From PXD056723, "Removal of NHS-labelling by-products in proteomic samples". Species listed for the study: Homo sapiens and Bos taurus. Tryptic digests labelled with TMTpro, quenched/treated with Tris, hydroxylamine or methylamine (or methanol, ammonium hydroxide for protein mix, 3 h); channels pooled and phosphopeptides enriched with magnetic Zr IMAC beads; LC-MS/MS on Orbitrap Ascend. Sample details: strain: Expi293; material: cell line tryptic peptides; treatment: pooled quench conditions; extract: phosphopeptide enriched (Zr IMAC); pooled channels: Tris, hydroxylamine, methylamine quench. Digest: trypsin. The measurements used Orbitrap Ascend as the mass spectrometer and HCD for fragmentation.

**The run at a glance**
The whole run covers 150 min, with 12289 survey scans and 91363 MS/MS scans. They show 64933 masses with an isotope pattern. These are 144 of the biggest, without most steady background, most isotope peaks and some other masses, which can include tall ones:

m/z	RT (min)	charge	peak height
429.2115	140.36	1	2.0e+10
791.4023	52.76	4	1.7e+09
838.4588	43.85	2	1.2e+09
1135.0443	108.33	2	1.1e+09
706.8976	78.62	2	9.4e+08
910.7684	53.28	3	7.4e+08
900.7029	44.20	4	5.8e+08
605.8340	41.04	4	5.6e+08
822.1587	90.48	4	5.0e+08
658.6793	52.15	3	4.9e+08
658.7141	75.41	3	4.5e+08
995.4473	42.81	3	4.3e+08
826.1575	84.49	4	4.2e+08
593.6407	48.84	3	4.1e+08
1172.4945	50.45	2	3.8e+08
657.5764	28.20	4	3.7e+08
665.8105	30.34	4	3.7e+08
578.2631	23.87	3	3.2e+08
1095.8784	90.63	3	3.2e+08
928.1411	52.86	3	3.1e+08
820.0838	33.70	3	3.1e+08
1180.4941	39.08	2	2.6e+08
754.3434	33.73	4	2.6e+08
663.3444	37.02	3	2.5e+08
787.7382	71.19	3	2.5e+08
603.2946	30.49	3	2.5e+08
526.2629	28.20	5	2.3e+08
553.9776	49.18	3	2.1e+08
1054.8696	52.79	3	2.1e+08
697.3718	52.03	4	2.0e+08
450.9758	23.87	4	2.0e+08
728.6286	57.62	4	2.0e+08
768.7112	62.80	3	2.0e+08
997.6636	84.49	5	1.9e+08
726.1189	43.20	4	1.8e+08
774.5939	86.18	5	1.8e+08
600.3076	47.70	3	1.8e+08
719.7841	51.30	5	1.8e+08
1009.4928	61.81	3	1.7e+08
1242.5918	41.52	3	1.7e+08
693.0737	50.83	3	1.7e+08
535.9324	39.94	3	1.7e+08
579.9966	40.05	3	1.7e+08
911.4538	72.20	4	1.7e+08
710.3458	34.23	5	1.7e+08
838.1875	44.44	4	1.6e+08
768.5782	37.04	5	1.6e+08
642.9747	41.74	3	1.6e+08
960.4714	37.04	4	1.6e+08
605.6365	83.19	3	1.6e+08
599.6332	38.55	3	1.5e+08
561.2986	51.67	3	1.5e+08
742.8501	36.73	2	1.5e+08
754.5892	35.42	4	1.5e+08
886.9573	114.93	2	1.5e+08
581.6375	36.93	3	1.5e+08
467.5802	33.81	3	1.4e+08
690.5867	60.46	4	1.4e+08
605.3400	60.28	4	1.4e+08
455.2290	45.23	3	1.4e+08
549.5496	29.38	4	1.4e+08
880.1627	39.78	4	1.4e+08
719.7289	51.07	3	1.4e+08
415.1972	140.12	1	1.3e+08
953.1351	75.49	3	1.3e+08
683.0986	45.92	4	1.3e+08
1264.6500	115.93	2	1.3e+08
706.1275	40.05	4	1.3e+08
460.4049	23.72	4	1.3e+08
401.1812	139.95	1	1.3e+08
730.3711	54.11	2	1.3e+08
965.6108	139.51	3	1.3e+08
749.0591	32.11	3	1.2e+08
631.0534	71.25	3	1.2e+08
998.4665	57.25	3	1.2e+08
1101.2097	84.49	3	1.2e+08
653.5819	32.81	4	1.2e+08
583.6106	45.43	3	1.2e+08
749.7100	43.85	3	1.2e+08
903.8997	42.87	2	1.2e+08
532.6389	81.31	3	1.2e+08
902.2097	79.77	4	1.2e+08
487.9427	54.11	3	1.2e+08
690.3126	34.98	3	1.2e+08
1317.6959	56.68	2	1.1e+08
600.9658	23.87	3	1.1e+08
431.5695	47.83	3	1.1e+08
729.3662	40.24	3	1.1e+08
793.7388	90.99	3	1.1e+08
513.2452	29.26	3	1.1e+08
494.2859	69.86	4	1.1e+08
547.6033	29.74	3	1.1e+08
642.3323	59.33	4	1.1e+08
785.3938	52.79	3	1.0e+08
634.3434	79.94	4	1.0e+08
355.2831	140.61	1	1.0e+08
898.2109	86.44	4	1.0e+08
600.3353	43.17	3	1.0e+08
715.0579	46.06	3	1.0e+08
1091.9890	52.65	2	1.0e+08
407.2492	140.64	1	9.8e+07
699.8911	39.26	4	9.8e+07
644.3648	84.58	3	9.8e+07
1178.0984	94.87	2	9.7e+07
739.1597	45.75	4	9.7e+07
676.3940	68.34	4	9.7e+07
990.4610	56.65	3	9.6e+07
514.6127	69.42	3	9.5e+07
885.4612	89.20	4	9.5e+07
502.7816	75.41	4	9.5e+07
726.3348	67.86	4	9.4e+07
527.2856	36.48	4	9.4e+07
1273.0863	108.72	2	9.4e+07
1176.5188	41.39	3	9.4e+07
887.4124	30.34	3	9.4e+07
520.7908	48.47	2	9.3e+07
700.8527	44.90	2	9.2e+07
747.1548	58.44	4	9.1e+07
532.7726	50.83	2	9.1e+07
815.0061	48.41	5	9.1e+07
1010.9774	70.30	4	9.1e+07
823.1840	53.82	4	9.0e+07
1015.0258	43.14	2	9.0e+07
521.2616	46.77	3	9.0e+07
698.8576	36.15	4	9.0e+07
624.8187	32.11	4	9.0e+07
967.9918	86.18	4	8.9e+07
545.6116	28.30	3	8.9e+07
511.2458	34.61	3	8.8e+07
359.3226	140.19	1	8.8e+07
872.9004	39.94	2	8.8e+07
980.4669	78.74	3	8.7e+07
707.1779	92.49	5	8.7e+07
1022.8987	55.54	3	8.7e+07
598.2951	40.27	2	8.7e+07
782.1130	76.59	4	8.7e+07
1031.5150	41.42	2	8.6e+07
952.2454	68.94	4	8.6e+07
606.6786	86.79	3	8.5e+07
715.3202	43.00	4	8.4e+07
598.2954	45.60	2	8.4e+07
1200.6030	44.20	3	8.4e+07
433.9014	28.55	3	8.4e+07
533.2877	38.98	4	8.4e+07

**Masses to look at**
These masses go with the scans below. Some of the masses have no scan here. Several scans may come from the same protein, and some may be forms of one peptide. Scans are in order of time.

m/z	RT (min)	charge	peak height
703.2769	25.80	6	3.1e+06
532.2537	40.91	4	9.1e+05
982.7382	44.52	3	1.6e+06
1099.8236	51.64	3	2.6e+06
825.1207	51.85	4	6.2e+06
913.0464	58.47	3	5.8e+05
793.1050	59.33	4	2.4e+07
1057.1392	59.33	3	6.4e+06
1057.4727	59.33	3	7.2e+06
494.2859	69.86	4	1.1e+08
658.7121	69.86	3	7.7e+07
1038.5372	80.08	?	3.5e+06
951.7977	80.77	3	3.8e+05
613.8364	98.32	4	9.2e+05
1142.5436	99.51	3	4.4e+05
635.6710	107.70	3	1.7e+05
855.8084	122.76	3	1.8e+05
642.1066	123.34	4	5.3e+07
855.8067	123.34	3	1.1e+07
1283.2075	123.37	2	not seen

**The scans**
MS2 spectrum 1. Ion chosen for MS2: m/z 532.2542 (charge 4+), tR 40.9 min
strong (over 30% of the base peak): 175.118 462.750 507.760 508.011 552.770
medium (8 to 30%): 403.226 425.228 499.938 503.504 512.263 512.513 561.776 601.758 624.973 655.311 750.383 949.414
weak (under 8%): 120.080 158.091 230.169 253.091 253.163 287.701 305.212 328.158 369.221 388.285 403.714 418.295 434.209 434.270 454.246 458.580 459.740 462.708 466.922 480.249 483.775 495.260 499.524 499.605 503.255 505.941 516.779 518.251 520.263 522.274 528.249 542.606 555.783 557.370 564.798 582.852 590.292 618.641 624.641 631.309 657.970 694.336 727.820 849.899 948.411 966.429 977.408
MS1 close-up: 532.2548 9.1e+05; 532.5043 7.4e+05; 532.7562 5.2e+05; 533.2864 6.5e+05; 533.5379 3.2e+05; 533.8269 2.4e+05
Sequence: [TMTpro]-LRC[Carbamidomethyl]DS[Phospho]ADLRHDIDR
Estimated confidence: confident, 99%
Fragment matches: [(158.091, "y1-NH3"), (175.118, "y1"), (253.091, "int. HD"), (287.701, "b2^2"), (305.212, "tag ion"), (328.158, "y5^2"), (403.226, "y3"), (418.295, "b1"), (425.228, "b4^2"), (459.740, "b5-H3PO4^2"), (462.750, "y7^2"), (495.260, "b6-H3PO4^2"), (507.760, "p-H3PO4^4"), (508.011, "p-H3PO4^4 isotope"), (518.251, "y4"), (520.263, "y8^2"), (522.274, "int. DLRH"), (552.770, "b7-H3PO4^2"), (555.783, "y9^2"), (557.370, "b2-NH3"), (590.292, "y10-H3PO4^2"), (601.758, "b7^2"), (655.311, "y5"), (727.820, "y12-H3PO4^2")]

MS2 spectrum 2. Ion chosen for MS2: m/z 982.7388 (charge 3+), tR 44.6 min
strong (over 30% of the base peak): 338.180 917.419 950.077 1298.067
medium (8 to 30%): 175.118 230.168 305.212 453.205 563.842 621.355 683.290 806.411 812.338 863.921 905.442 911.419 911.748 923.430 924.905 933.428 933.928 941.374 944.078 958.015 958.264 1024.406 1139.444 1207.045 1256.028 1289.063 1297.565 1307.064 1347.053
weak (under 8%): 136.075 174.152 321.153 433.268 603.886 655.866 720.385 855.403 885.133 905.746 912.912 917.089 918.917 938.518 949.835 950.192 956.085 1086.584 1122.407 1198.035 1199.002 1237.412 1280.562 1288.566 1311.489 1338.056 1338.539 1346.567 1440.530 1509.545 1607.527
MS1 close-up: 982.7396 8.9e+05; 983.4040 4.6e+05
Sequence: [TMTpro]-QK[TMTpro]FNDS[Phospho]EGDDT[Phospho]EETEDYR
Estimated confidence: confident, 99%
Fragment matches: [(136.075, "imm Y"), (175.118, "y1"), (305.212, "tag ion"), (321.153, "y2-NH3"), (338.180, "y2"), (433.268, "b1"), (453.205, "y3"), (563.842, "b4^2"), (621.355, "b5^2"), (655.866, "b6-H3PO4^2"), (683.290, "y5"), (720.385, "b7-H3PO4^2"), (806.411, "b9-H3PO4^2"), (812.338, "y6"), (855.403, "b9^2"), (863.921, "b10-H3PO4^2"), (912.912, "b10^2"), (941.374, "y7"), (950.077, "p-H3PO4^3"), (1024.406, "y8-H3PO4"), (1139.444, "y9-H3PO4"), (1237.412, "y9"), (1256.028, "b16-H3PO4^2"), (1311.489, "y11-H3PO4"), (1440.530, "y12-H3PO4"), (1607.527, "y13-H3PO4")]

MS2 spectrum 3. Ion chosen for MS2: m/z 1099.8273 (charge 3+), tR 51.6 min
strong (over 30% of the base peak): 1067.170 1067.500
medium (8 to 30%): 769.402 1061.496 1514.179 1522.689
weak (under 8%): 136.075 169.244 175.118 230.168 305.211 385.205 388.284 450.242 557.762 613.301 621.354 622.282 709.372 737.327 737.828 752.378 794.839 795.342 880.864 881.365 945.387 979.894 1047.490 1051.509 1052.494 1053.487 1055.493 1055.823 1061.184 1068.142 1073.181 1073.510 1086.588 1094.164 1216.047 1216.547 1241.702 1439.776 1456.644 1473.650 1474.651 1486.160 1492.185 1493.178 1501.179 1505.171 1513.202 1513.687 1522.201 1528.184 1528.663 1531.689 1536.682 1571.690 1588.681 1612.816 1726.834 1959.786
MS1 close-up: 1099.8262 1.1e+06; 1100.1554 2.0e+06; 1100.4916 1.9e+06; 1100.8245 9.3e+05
Compared with scan 2, this peptide measures about 351.27 Da heavier. The peaks in common include that scan's b5^2 and y1. Shifted by that mass: scan 2's y9 to 1588.681 (y12 here).
Sequence: [TMTpro]-QK[TMTpro]FNDS[Phospho]EGDDTEETEDYRQFR
Estimated confidence: confident, 99%
Fragment matches: [(136.075, "imm Y"), (175.118, "y1"), (305.211, "tag ion"), (385.205, "y5^2"), (450.242, "y3"), (557.762, "y8^2"), (621.354, "b5^2"), (622.282, "y9^2"), (737.327, "y11^2"), (737.828, "y11^2 isotope"), (752.378, "y5-NH3"), (769.402, "y5"), (794.839, "y12^2"), (795.342, "y12^2 isotope"), (880.864, "y14^2"), (881.365, "y14^2 isotope"), (945.387, "y15^2"), (979.894, "y16-H3PO4^2"), (1067.170, "p-H3PO4^3"), (1067.500, "p-H3PO4^3 isotope"), (1216.047, "b16-H3PO4^2"), (1241.702, "b5"), (1439.776, "b7-H3PO4"), (1473.650, "y11"), (1474.651, "y11 isotope"), (1588.681, "y12"), (1726.834, "b10-H3PO4")]

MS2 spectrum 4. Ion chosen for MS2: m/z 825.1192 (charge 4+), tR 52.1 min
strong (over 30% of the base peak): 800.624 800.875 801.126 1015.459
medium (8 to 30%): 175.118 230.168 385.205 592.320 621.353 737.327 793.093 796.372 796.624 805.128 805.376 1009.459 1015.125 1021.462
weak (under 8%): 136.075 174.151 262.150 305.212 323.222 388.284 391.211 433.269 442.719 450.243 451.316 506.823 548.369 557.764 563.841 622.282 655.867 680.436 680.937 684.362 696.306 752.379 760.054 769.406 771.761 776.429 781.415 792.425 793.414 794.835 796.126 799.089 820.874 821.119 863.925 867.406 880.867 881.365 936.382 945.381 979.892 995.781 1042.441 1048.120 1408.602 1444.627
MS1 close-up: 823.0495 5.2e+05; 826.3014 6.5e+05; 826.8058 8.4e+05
The same neutral mass as scan 3, in a different charge state and at about the same time. Recurring here: that scan's y5, y5^2, y8^2, y9^2, y11^2, y12^2, y14^2 and y15^2.
Sequence: [TMTpro]-QK[TMTpro]FNDS[Phospho]EGDDTEETEDYRQFR
Estimated confidence: confident, 99%
Fragment matches: [(136.075, "imm Y"), (175.118, "y1"), (305.212, "tag ion"), (385.205, "y5^2"), (433.269, "b1"), (442.719, "y6^2"), (450.243, "y3"), (506.823, "b3^2"), (557.764, "y8^2"), (563.841, "b4^2"), (621.353, "b5^2"), (622.282, "y9^2"), (655.867, "b6-H3PO4^2"), (737.327, "y11^2"), (752.379, "y5-NH3"), (769.406, "y5"), (794.835, "y12^2"), (800.624, "p-H3PO4^4"), (800.875, "p-H3PO4^4 isotope"), (801.126, "p-H3PO4^4 2nd isotope"), (863.925, "b10-H3PO4^2"), (867.406, "y6-NH3"), (880.867, "y14^2"), (881.365, "y14^2 isotope"), (936.382, "y15-H2O^2"), (945.381, "y15^2"), (979.892, "y16-H3PO4^2")]

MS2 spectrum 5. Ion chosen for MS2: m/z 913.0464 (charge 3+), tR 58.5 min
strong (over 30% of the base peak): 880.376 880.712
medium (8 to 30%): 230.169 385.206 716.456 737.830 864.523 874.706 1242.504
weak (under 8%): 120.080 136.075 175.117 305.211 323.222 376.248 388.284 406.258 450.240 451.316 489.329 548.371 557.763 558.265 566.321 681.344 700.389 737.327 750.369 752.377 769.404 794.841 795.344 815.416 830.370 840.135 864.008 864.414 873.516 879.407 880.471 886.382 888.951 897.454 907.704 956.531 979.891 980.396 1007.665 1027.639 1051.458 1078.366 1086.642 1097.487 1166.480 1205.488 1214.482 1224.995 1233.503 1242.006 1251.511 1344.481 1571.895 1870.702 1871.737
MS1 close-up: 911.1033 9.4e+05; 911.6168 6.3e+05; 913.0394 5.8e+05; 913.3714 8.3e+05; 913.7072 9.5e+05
Compared with scan 4, this peptide measures about 560.33 Da lighter. Recurring here: scan 4's y1, y3, y5, y5^2, y8^2, y11^2 and y12^2.
Sequence: [TMTpro]-FNDS[Phospho]EGDDTEETEDYRQFR
Estimated confidence: confident, 99%
Fragment matches: [(120.080, "imm F"), (136.075, "imm Y"), (175.117, "y1"), (305.211, "tag ion"), (385.206, "y5^2"), (450.240, "y3"), (557.763, "y8^2"), (566.321, "b2"), (681.344, "b3"), (737.327, "y11^2"), (737.830, "y11^2 isotope"), (750.369, "b4-H3PO4"), (752.377, "y5-NH3"), (769.404, "y5"), (794.841, "y12^2"), (795.344, "y12^2 isotope"), (879.407, "b5-H3PO4"), (880.376, "p-H3PO4^3"), (979.891, "y16-H3PO4^2"), (980.396, "y16-H3PO4^2 isotope"), (1051.458, "b7-H3PO4"), (1097.487, "y8-NH3"), (1166.480, "b8-H3PO4"), (1871.737, "y15-H2O")]

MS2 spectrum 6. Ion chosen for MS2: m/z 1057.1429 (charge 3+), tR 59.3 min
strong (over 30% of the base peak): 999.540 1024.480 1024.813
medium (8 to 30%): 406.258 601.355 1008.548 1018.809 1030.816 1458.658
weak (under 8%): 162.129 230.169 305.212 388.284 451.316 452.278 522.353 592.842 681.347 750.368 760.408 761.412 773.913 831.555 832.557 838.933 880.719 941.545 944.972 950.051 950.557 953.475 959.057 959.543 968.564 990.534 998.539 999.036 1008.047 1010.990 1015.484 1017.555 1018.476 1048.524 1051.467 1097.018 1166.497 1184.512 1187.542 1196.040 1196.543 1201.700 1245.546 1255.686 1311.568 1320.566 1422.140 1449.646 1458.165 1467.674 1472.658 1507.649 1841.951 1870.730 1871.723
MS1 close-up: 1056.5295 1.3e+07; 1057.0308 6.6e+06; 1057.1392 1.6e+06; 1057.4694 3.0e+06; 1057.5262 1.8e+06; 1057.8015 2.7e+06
Relative to scan 5, the neutral mass is about 432.29 Da heavier. Recurring here: scan 5's b3. Shifted by that mass, divided by the ion's charge: scan 5's y5 to 1201.700 (y6 here), y5^2 to 601.355 (y6^2 here), y8^2 to 773.913 (y9^2 here), y11^2 to 953.475 (y12^2 here), y12^2 to 1010.990 (y13^2 here).
Sequence: [TMTpro]-FNDS[Phospho]EGDDTEETEDYRQFRK[TMTpro]
Estimated confidence: fairly confident, 90%
Fragment matches: [(305.212, "tag ion"), (451.316, "y1"), (452.278, "b1"), (592.842, "y6-NH3^2"), (601.355, "y6^2"), (681.347, "b3"), (750.368, "b4-H3PO4"), (773.913, "y9^2"), (944.972, "y12-NH3^2"), (953.475, "y12^2"), (1010.990, "y13^2"), (1024.480, "p-H3PO4^3"), (1024.813, "p-H3PO4^3 isotope"), (1051.467, "p-NH3^3"), (1097.018, "y15^2"), (1196.040, "y17-H3PO4^2"), (1196.543, "y17-H3PO4^2 isotope"), (1201.700, "y6"), (1870.730, "b14-H3PO4"), (1871.723, "b14-H3PO4 isotope")]

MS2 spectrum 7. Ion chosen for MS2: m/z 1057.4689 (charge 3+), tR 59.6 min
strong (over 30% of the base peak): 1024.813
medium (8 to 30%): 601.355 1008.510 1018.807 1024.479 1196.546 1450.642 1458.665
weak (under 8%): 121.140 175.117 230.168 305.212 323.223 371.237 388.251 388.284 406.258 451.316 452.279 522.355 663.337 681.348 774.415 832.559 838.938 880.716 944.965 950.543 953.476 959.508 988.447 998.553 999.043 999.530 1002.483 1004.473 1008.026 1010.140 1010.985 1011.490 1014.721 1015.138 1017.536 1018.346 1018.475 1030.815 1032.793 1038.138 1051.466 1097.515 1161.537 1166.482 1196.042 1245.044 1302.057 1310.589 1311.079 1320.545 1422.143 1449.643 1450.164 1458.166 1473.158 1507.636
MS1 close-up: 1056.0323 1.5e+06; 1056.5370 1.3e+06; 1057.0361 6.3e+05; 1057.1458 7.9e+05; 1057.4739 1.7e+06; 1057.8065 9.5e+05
Sequence: [TMTpro]-FNDS[Phospho]EGDDTEETEDYRQFRK[TMTpro] selected as M+1
Estimated confidence: fairly confident, 90%
Fragment matches: [(305.212, "tag ion"), (451.316, "y1"), (452.279, "b1"), (601.355, "y6^2"), (663.337, "b3-H2O"), (681.348, "b3"), (944.965, "y12-NH3^2"), (953.476, "y12^2"), (1002.483, "y13-NH3^2"), (1010.985, "y13^2"), (1011.490, "y13^2 isotope"), (1024.479, "p-H3PO4^3"), (1024.813, "p-H3PO4^3 isotope"), (1051.466, "p-NH3^3"), (1161.537, "y16^2"), (1166.482, "b8-H3PO4"), (1196.042, "y17-H3PO4^2"), (1196.546, "y17-H3PO4^2 isotope"), (1245.044, "y17^2"), (1310.589, "y19-H3PO4^2"), (1311.079, "y19-H3PO4^2 isotope")]

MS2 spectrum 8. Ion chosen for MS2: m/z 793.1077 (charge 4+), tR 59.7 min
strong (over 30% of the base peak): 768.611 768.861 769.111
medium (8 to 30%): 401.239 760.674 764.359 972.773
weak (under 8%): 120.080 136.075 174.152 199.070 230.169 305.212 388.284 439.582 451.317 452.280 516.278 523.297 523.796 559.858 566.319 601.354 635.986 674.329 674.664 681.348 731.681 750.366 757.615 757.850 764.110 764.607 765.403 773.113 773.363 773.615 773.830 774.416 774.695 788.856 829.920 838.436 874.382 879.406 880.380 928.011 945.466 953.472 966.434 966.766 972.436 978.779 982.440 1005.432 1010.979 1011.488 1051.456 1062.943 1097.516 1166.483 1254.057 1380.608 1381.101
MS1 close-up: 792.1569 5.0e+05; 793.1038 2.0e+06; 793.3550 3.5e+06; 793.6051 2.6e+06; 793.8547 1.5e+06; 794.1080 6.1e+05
Same neutral mass as scan 6, in a different charge state and at about the same time. The peaks in common include that scan's b1, b3, y1, y6^2, y12^2 and y13^2.
Sequence: [TMTpro]-FNDS[Phospho]EGDDTEETEDYRQFRK[TMTpro]
Estimated confidence: confident, 99%
Fragment matches: [(120.080, "imm F"), (136.075, "imm Y"), (305.212, "tag ion"), (401.239, "y6^3"), (439.582, "y7^3"), (451.317, "y1"), (452.280, "b1"), (516.278, "y9^3"), (566.319, "b2"), (601.354, "y6^2"), (635.986, "y12^3"), (674.329, "y13^3"), (674.664, "y13^3 isotope"), (681.348, "b3"), (731.681, "y15^3"), (750.366, "b4-H3PO4"), (765.403, "y9-NH3^2"), (768.611, "p-H3PO4^4"), (768.861, "p-H3PO4^4 isotope"), (769.111, "p-H3PO4^4 2nd isotope"), (774.695, "y16^3"), (788.856, "p-NH3^4"), (829.920, "y10-NH3^2"), (838.436, "y10^2"), (879.406, "b5-H3PO4"), (953.472, "y12^2"), (1010.979, "y13^2"), (1011.488, "y13^2 isotope"), (1051.456, "b7-H3PO4"), (1166.483, "b8-H3PO4")]

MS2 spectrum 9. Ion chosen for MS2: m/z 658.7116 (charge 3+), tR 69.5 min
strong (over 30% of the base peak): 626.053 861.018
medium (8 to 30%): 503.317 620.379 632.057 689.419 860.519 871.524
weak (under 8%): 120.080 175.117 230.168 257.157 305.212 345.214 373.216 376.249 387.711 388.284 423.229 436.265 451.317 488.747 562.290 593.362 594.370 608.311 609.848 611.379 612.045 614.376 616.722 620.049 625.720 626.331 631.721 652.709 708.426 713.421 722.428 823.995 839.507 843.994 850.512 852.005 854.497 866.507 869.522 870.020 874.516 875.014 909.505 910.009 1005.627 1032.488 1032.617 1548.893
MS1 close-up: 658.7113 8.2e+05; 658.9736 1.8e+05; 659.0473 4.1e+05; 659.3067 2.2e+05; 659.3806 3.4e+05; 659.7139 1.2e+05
Sequence: [TMTpro]-RIDIS[Phospho]PSTLRK[TMTpro]
Estimated confidence: fairly confident, 90%
Fragment matches: [(305.212, "tag ion"), (345.214, "b3^2"), (436.265, "b5-H3PO4^2"), (451.317, "y1"), (503.317, "y6^2"), (594.370, "y8-H3PO4^2"), (626.053, "p-H3PO4^3"), (652.709, "p-H2O^3"), (689.419, "b3"), (708.426, "y10-H3PO4^2"), (713.421, "b10-H3PO4^2"), (871.524, "b5-H3PO4"), (1005.627, "y6")]

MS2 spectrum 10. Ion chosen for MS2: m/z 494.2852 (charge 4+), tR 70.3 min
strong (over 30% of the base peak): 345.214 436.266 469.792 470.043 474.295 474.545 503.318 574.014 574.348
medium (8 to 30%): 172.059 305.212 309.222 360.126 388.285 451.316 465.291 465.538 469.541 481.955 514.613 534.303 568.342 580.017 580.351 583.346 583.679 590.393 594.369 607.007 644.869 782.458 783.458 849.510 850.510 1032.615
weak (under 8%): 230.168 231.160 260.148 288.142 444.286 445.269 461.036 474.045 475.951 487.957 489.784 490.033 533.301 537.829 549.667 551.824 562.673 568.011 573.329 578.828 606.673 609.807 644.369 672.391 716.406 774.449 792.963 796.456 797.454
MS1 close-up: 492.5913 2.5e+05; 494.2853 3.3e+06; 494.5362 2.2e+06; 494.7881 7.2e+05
The same neutral mass as scan 9, in a different charge state. Recurring here: that scan's b3^2, y1 and y6^2.
Sequence: [TMTpro]-RIDIS[Phospho]PSTLRK[TMTpro]
Estimated confidence: confident, 98%
Fragment matches: [(231.160, "b1^2"), (305.212, "tag ion"), (345.214, "b3^2"), (436.266, "b5-H3PO4^2"), (451.316, "y1"), (469.792, "p-H3PO4^4"), (470.043, "p-H3PO4^4 isotope"), (489.784, "p-H2O^4"), (490.033, "p-NH3^4"), (503.318, "y6^2"), (537.829, "y7-H3PO4^2"), (578.828, "b8-H3PO4^2"), (590.393, "y2-NH3"), (594.369, "y8-H3PO4^2"), (672.391, "b3-NH3")]

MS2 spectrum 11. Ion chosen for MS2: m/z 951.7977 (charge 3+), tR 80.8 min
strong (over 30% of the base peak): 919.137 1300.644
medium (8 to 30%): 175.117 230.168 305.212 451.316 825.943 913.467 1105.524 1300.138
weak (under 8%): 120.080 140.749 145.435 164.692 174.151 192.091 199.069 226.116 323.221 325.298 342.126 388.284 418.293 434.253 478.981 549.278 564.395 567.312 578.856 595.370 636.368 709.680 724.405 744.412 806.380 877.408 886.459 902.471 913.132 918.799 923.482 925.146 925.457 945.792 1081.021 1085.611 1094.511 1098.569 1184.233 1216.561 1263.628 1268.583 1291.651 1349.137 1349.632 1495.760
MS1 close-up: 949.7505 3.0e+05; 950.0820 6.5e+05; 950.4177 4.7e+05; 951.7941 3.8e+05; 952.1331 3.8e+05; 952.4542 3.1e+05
Sequence: [TMTpro]-EDQEALDYFS[Phospho]DK[TMTpro]ESGK[TMTpro]
Estimated confidence: confident, 99%
Fragment matches: [(120.080, "imm F"), (305.212, "tag ion"), (434.253, "b1"), (451.316, "y1"), (549.278, "b2"), (578.856, "y5^2"), (595.370, "y3"), (636.368, "y6^2"), (724.405, "y4"), (744.412, "y8-H3PO4^2"), (806.380, "b4"), (825.943, "y9-H3PO4^2"), (877.408, "b5"), (919.137, "p-H3PO4^3"), (945.792, "p-H2O^3"), (1081.021, "b13-H3PO4^2"), (1105.524, "b7"), (1268.583, "b8")]

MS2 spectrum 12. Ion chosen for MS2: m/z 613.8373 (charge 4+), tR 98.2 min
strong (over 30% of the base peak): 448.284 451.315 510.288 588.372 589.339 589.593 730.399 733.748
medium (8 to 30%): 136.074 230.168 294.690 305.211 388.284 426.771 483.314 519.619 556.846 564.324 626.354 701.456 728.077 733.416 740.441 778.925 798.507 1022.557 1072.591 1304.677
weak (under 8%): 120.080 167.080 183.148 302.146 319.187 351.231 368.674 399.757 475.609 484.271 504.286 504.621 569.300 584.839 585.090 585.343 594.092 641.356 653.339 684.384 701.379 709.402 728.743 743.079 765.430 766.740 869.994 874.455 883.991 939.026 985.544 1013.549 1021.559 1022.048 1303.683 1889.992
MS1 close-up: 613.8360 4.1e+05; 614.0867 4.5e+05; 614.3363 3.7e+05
Sequence: [TMTpro]-K[TMTpro]DLFDYS[Phospho]PPLHK[TMTpro]
Estimated confidence: confident, 99%
Fragment matches: [(120.080, "imm F"), (136.074, "imm Y"), (294.690, "y2^2"), (305.211, "tag ion"), (351.231, "y3^2"), (399.757, "y4^2"), (426.771, "b2^2"), (448.284, "y5^2"), (451.315, "y1"), (483.314, "b3^2"), (556.846, "b4^2"), (564.324, "y7-H3PO4^2"), (588.372, "y2"), (589.339, "p-H3PO4^4"), (589.593, "p-H3PO4^4 isotope"), (701.456, "y3"), (730.399, "b7-H3PO4^2"), (778.925, "b8-H3PO4^2"), (798.507, "y4"), (883.991, "b10-H3PO4^2")]

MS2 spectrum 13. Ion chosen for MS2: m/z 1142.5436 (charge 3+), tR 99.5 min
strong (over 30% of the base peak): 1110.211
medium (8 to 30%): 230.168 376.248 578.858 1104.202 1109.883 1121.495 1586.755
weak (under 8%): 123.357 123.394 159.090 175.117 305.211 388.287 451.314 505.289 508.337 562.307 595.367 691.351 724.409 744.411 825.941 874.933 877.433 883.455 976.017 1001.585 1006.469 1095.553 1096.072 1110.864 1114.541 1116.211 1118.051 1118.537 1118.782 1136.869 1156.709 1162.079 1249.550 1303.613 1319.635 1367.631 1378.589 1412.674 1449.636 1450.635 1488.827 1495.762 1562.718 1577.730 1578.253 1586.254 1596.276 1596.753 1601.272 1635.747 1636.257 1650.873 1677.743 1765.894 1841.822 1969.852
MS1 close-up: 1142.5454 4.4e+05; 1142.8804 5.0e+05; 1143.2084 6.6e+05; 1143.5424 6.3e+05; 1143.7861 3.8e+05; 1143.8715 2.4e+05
Against scan 11, the neutral mass is about 572.24 Da heavier. The peaks in common include that scan's y1, y3, y4 and y5^2. Shifted by that mass: scan 11's b1 to 1006.469 (b6 here), b2 to 1121.495 (b7 here), b4 to 1378.589 (b9 here), b5 to 1449.636 (b10 here), b7 to 1677.743 (b12 here).
Sequence: [TMTpro]-AEGEWEDQEALDYFS[Phospho]DK[TMTpro]ESGK[TMTpro]
Estimated confidence: confident, 99%
Fragment matches: [(159.090, "imm W"), (305.211, "tag ion"), (376.248, "b1"), (451.314, "y1"), (505.289, "b2"), (508.337, "y2"), (562.307, "b3"), (578.858, "y5^2"), (595.367, "y3"), (691.351, "b4"), (724.409, "y4"), (744.411, "y8-H3PO4^2"), (825.941, "y9-H3PO4^2"), (874.933, "y9^2"), (877.433, "b5"), (883.455, "y10-H3PO4^2"), (1006.469, "b6"), (1109.883, "p-H3PO4^3"), (1121.495, "b7"), (1136.869, "p-NH3^3"), (1156.709, "y5"), (1249.550, "b8"), (1378.589, "b9"), (1449.636, "b10"), (1450.635, "b19-H2O^2"), (1562.718, "b11"), (1650.873, "y9-H3PO4"), (1677.743, "b12"), (1765.894, "y10-H3PO4"), (1969.852, "b14-H2O")]

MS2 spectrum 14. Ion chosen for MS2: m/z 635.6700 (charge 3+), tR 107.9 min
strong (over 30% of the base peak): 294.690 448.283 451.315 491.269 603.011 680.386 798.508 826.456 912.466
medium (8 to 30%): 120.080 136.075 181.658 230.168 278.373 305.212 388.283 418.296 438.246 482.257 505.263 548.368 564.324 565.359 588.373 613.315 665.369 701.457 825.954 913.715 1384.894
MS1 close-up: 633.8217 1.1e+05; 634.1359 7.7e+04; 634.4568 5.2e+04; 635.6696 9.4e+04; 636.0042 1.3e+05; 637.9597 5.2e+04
Relative to scan 12, the neutral mass is about 547.33 Da lighter. Shared peaks include that scan's y1, y2, y2^2, y3, y4 and y5^2.
Sequence: [TMTpro]-LFDYS[Phospho]PPLHK[TMTpro]
Estimated confidence: confident, 99%
Fragment matches: [(120.080, "imm F"), (136.075, "imm Y"), (294.690, "y2^2"), (305.212, "tag ion"), (418.296, "b1"), (448.283, "y5^2"), (451.315, "y1"), (564.324, "y7-H3PO4^2"), (565.359, "b2"), (588.373, "y2"), (603.011, "p-H3PO4^3"), (613.315, "y7^2"), (680.386, "b3"), (701.457, "y3"), (798.508, "y4"), (912.466, "b5-H3PO4")]

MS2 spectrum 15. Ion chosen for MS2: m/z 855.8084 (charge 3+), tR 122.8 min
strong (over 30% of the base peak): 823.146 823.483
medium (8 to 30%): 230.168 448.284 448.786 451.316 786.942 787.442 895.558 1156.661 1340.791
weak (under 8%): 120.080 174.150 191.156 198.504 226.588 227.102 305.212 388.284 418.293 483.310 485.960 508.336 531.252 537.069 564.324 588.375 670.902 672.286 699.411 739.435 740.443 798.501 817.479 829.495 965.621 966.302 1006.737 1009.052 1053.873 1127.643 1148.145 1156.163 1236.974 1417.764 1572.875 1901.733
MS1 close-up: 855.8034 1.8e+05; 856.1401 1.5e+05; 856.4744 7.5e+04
Against scan 12, this peptide measures about 113.08 Da heavier. Shared peaks include that scan's y1, y2, y4 and y5^2. Moved by the same mass, divided by the ion's charge: scan 12's b2^2 to 483.310 (b3^2 here).
Sequence: [TMTpro]-LK[TMTpro]DLFDYS[Phospho]PPLHK[TMTpro]
Estimated confidence: confident, 99%
Fragment matches: [(120.080, "imm F"), (305.212, "tag ion"), (418.293, "b1"), (448.284, "y5^2"), (448.786, "y5^2 isotope"), (451.316, "y1"), (483.310, "b3^2"), (564.324, "y7-H3PO4^2"), (588.375, "y2"), (670.902, "b6^2"), (786.942, "b8-H3PO4^2"), (787.442, "b8-H3PO4^2 isotope"), (798.501, "y4"), (823.146, "p-H3PO4^3"), (895.558, "y5"), (965.621, "b3"), (1009.052, "b12-H3PO4^2"), (1127.643, "y7-H3PO4"), (1340.791, "b6"), (1572.875, "b8-H3PO4")]

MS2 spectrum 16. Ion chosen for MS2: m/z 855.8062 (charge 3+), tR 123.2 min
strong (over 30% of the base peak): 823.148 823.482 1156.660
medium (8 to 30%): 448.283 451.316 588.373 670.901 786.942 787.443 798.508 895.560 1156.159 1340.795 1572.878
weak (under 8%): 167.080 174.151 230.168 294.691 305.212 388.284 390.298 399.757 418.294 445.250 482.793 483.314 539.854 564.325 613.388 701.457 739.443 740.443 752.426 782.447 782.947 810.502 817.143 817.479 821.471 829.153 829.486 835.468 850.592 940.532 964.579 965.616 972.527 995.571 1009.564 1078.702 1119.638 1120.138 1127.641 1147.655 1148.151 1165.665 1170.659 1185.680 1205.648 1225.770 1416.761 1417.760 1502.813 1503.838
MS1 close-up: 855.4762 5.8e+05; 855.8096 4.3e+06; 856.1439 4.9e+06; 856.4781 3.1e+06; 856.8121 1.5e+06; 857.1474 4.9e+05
Same precursor as scan 15 and at about the same time. Recurring here: that scan's b3^2, b6, b6^2, y1, y2, y4, y5 and y5^2.
Sequence: [TMTpro]-LK[TMTpro]DLFDYS[Phospho]PPLHK[TMTpro]
Estimated confidence: confident, 99%
Fragment matches: [(294.691, "y2^2"), (305.212, "tag ion"), (390.298, "a1"), (399.757, "y4^2"), (418.294, "b1"), (445.250, "int. PPLH"), (448.283, "y5^2"), (451.316, "y1"), (482.793, "y6-H3PO4^2"), (483.314, "b3^2"), (539.854, "b4^2"), (564.325, "y7-H3PO4^2"), (588.373, "y2"), (613.388, "b5^2"), (670.901, "b6^2"), (701.457, "y3"), (752.426, "b7^2"), (786.942, "b8-H3PO4^2"), (787.443, "b8-H3PO4^2 isotope"), (798.508, "y4"), (823.148, "p-H3PO4^3"), (823.482, "p-H3PO4^3 isotope"), (835.468, "b9-H3PO4^2"), (850.592, "b2"), (895.560, "y5"), (940.532, "b11-H3PO4^2"), (964.579, "y6-H3PO4"), (965.616, "b3"), (1078.702, "b4"), (1127.641, "y7-H3PO4"), (1225.770, "b5"), (1340.795, "b6"), (1502.813, "y10-H3PO4"), (1572.878, "b8-H3PO4")]

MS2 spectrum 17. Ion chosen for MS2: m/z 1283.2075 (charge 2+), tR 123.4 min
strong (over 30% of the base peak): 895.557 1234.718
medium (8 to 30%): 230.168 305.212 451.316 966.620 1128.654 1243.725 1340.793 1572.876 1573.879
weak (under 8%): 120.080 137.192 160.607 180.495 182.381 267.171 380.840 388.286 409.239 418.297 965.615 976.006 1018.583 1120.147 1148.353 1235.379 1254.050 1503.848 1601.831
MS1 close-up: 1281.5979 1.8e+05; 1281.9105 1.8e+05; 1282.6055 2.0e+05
The same neutral mass as scan 15, in a different charge state. The peaks in common include scan 15's b1, b3, b6, y1 and y5.
Sequence: [TMTpro]-LK[TMTpro]DLFDYS[Phospho]PPLHK[TMTpro]
Estimated confidence: confident, 99%
Fragment matches: [(120.080, "imm F"), (305.212, "tag ion"), (418.297, "b1"), (451.316, "y1"), (895.557, "y5"), (965.615, "b3"), (966.620, "b3 isotope"), (1340.793, "b6"), (1503.848, "b7"), (1572.876, "b8-H3PO4"), (1573.879, "b8-H3PO4 isotope")]

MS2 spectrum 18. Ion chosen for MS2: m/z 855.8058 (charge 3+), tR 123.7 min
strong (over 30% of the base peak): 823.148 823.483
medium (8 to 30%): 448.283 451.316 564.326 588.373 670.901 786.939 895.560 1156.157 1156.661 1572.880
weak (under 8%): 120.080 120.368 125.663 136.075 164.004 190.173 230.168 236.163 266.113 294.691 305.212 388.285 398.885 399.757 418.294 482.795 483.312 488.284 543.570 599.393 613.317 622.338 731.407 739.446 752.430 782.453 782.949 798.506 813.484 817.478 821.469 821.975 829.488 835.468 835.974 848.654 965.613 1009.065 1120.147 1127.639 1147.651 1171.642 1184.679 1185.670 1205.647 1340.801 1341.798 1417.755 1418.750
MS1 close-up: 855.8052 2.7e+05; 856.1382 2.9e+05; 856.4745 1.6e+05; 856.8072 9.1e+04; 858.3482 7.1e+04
The same precursor as scan 16 and at about the same time. The peaks in common include scan 16's b7^2, y1, y2, y2^2, y4, y4^2, y5 and y5^2.
Sequence: [TMTpro]-LK[TMTpro]DLFDYS[Phospho]PPLHK[TMTpro]
Estimated confidence: confident, 99%
Fragment matches: [(120.080, "imm F"), (136.075, "imm Y"), (294.691, "y2^2"), (305.212, "tag ion"), (399.757, "y4^2"), (418.294, "b1"), (448.283, "y5^2"), (451.316, "y1"), (482.795, "y6-H3PO4^2"), (483.312, "b3^2"), (564.326, "y7-H3PO4^2"), (588.373, "y2"), (613.317, "y7^2"), (670.901, "b6^2"), (752.430, "b7^2"), (786.939, "b8-H3PO4^2"), (798.506, "y4"), (823.148, "p-H3PO4^3"), (823.483, "p-H3PO4^3 isotope"), (835.468, "b9-H3PO4^2"), (835.974, "b9-H3PO4^2 isotope"), (895.560, "y5"), (965.613, "b3"), (1009.065, "b12-H3PO4^2"), (1127.639, "y7-H3PO4"), (1340.801, "b6"), (1341.798, "b6 isotope"), (1572.880, "b8-H3PO4")]

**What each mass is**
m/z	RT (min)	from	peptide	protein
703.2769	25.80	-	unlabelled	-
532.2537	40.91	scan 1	[TMTpro]-LRC[Carbamidomethyl]DS[Phospho]ADLRHDIDR	BCLAF1
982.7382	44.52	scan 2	[TMTpro]-QK[TMTpro]FNDS[Phospho]EGDDT[Phospho]EETEDYR	BCLAF1
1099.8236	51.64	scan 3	[TMTpro]-QK[TMTpro]FNDS[Phospho]EGDDTEETEDYRQFR	BCLAF1
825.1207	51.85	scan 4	[TMTpro]-QK[TMTpro]FNDS[Phospho]EGDDTEETEDYRQFR	BCLAF1
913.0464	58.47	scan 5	[TMTpro]-FNDS[Phospho]EGDDTEETEDYRQFR	BCLAF1
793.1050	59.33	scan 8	[TMTpro]-FNDS[Phospho]EGDDTEETEDYRQFRK[TMTpro]	BCLAF1
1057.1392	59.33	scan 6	[TMTpro]-FNDS[Phospho]EGDDTEETEDYRQFRK[TMTpro]	BCLAF1
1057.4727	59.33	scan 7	[TMTpro]-FNDS[Phospho]EGDDTEETEDYRQFRK[TMTpro] selected as M+1	BCLAF1
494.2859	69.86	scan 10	[TMTpro]-RIDIS[Phospho]PSTLRK[TMTpro]	BCLAF1
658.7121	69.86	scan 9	[TMTpro]-RIDIS[Phospho]PSTLRK[TMTpro]	BCLAF1
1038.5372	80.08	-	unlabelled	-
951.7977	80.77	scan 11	[TMTpro]-EDQEALDYFS[Phospho]DK[TMTpro]ESGK[TMTpro]	BCLAF1
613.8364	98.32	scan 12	[TMTpro]-K[TMTpro]DLFDYS[Phospho]PPLHK[TMTpro]	BCLAF1
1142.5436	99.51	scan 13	[TMTpro]-AEGEWEDQEALDYFS[Phospho]DK[TMTpro]ESGK[TMTpro]	BCLAF1
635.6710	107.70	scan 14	[TMTpro]-LFDYS[Phospho]PPLHK[TMTpro]	BCLAF1
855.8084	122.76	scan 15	[TMTpro]-LK[TMTpro]DLFDYS[Phospho]PPLHK[TMTpro]	BCLAF1
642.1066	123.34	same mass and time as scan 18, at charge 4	[TMTpro]-LK[TMTpro]DLFDYS[Phospho]PPLHK[TMTpro]	BCLAF1
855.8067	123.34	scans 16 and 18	[TMTpro]-LK[TMTpro]DLFDYS[Phospho]PPLHK[TMTpro]	BCLAF1
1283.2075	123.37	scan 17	[TMTpro]-LK[TMTpro]DLFDYS[Phospho]PPLHK[TMTpro]	BCLAF1

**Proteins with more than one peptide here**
- Scans 1, 2, 3, 4, 5, 6, 7, 8, 9, 10, 11, 12, 13, 14, 15, 16, 17 and 18: 11 peptides of Bcl-2-associated transcription factor 1 (BCLAF1, Q9NYF8). These scans cover residues 371-413, 505-517, 654-664 and 686-699 of its 920 residues.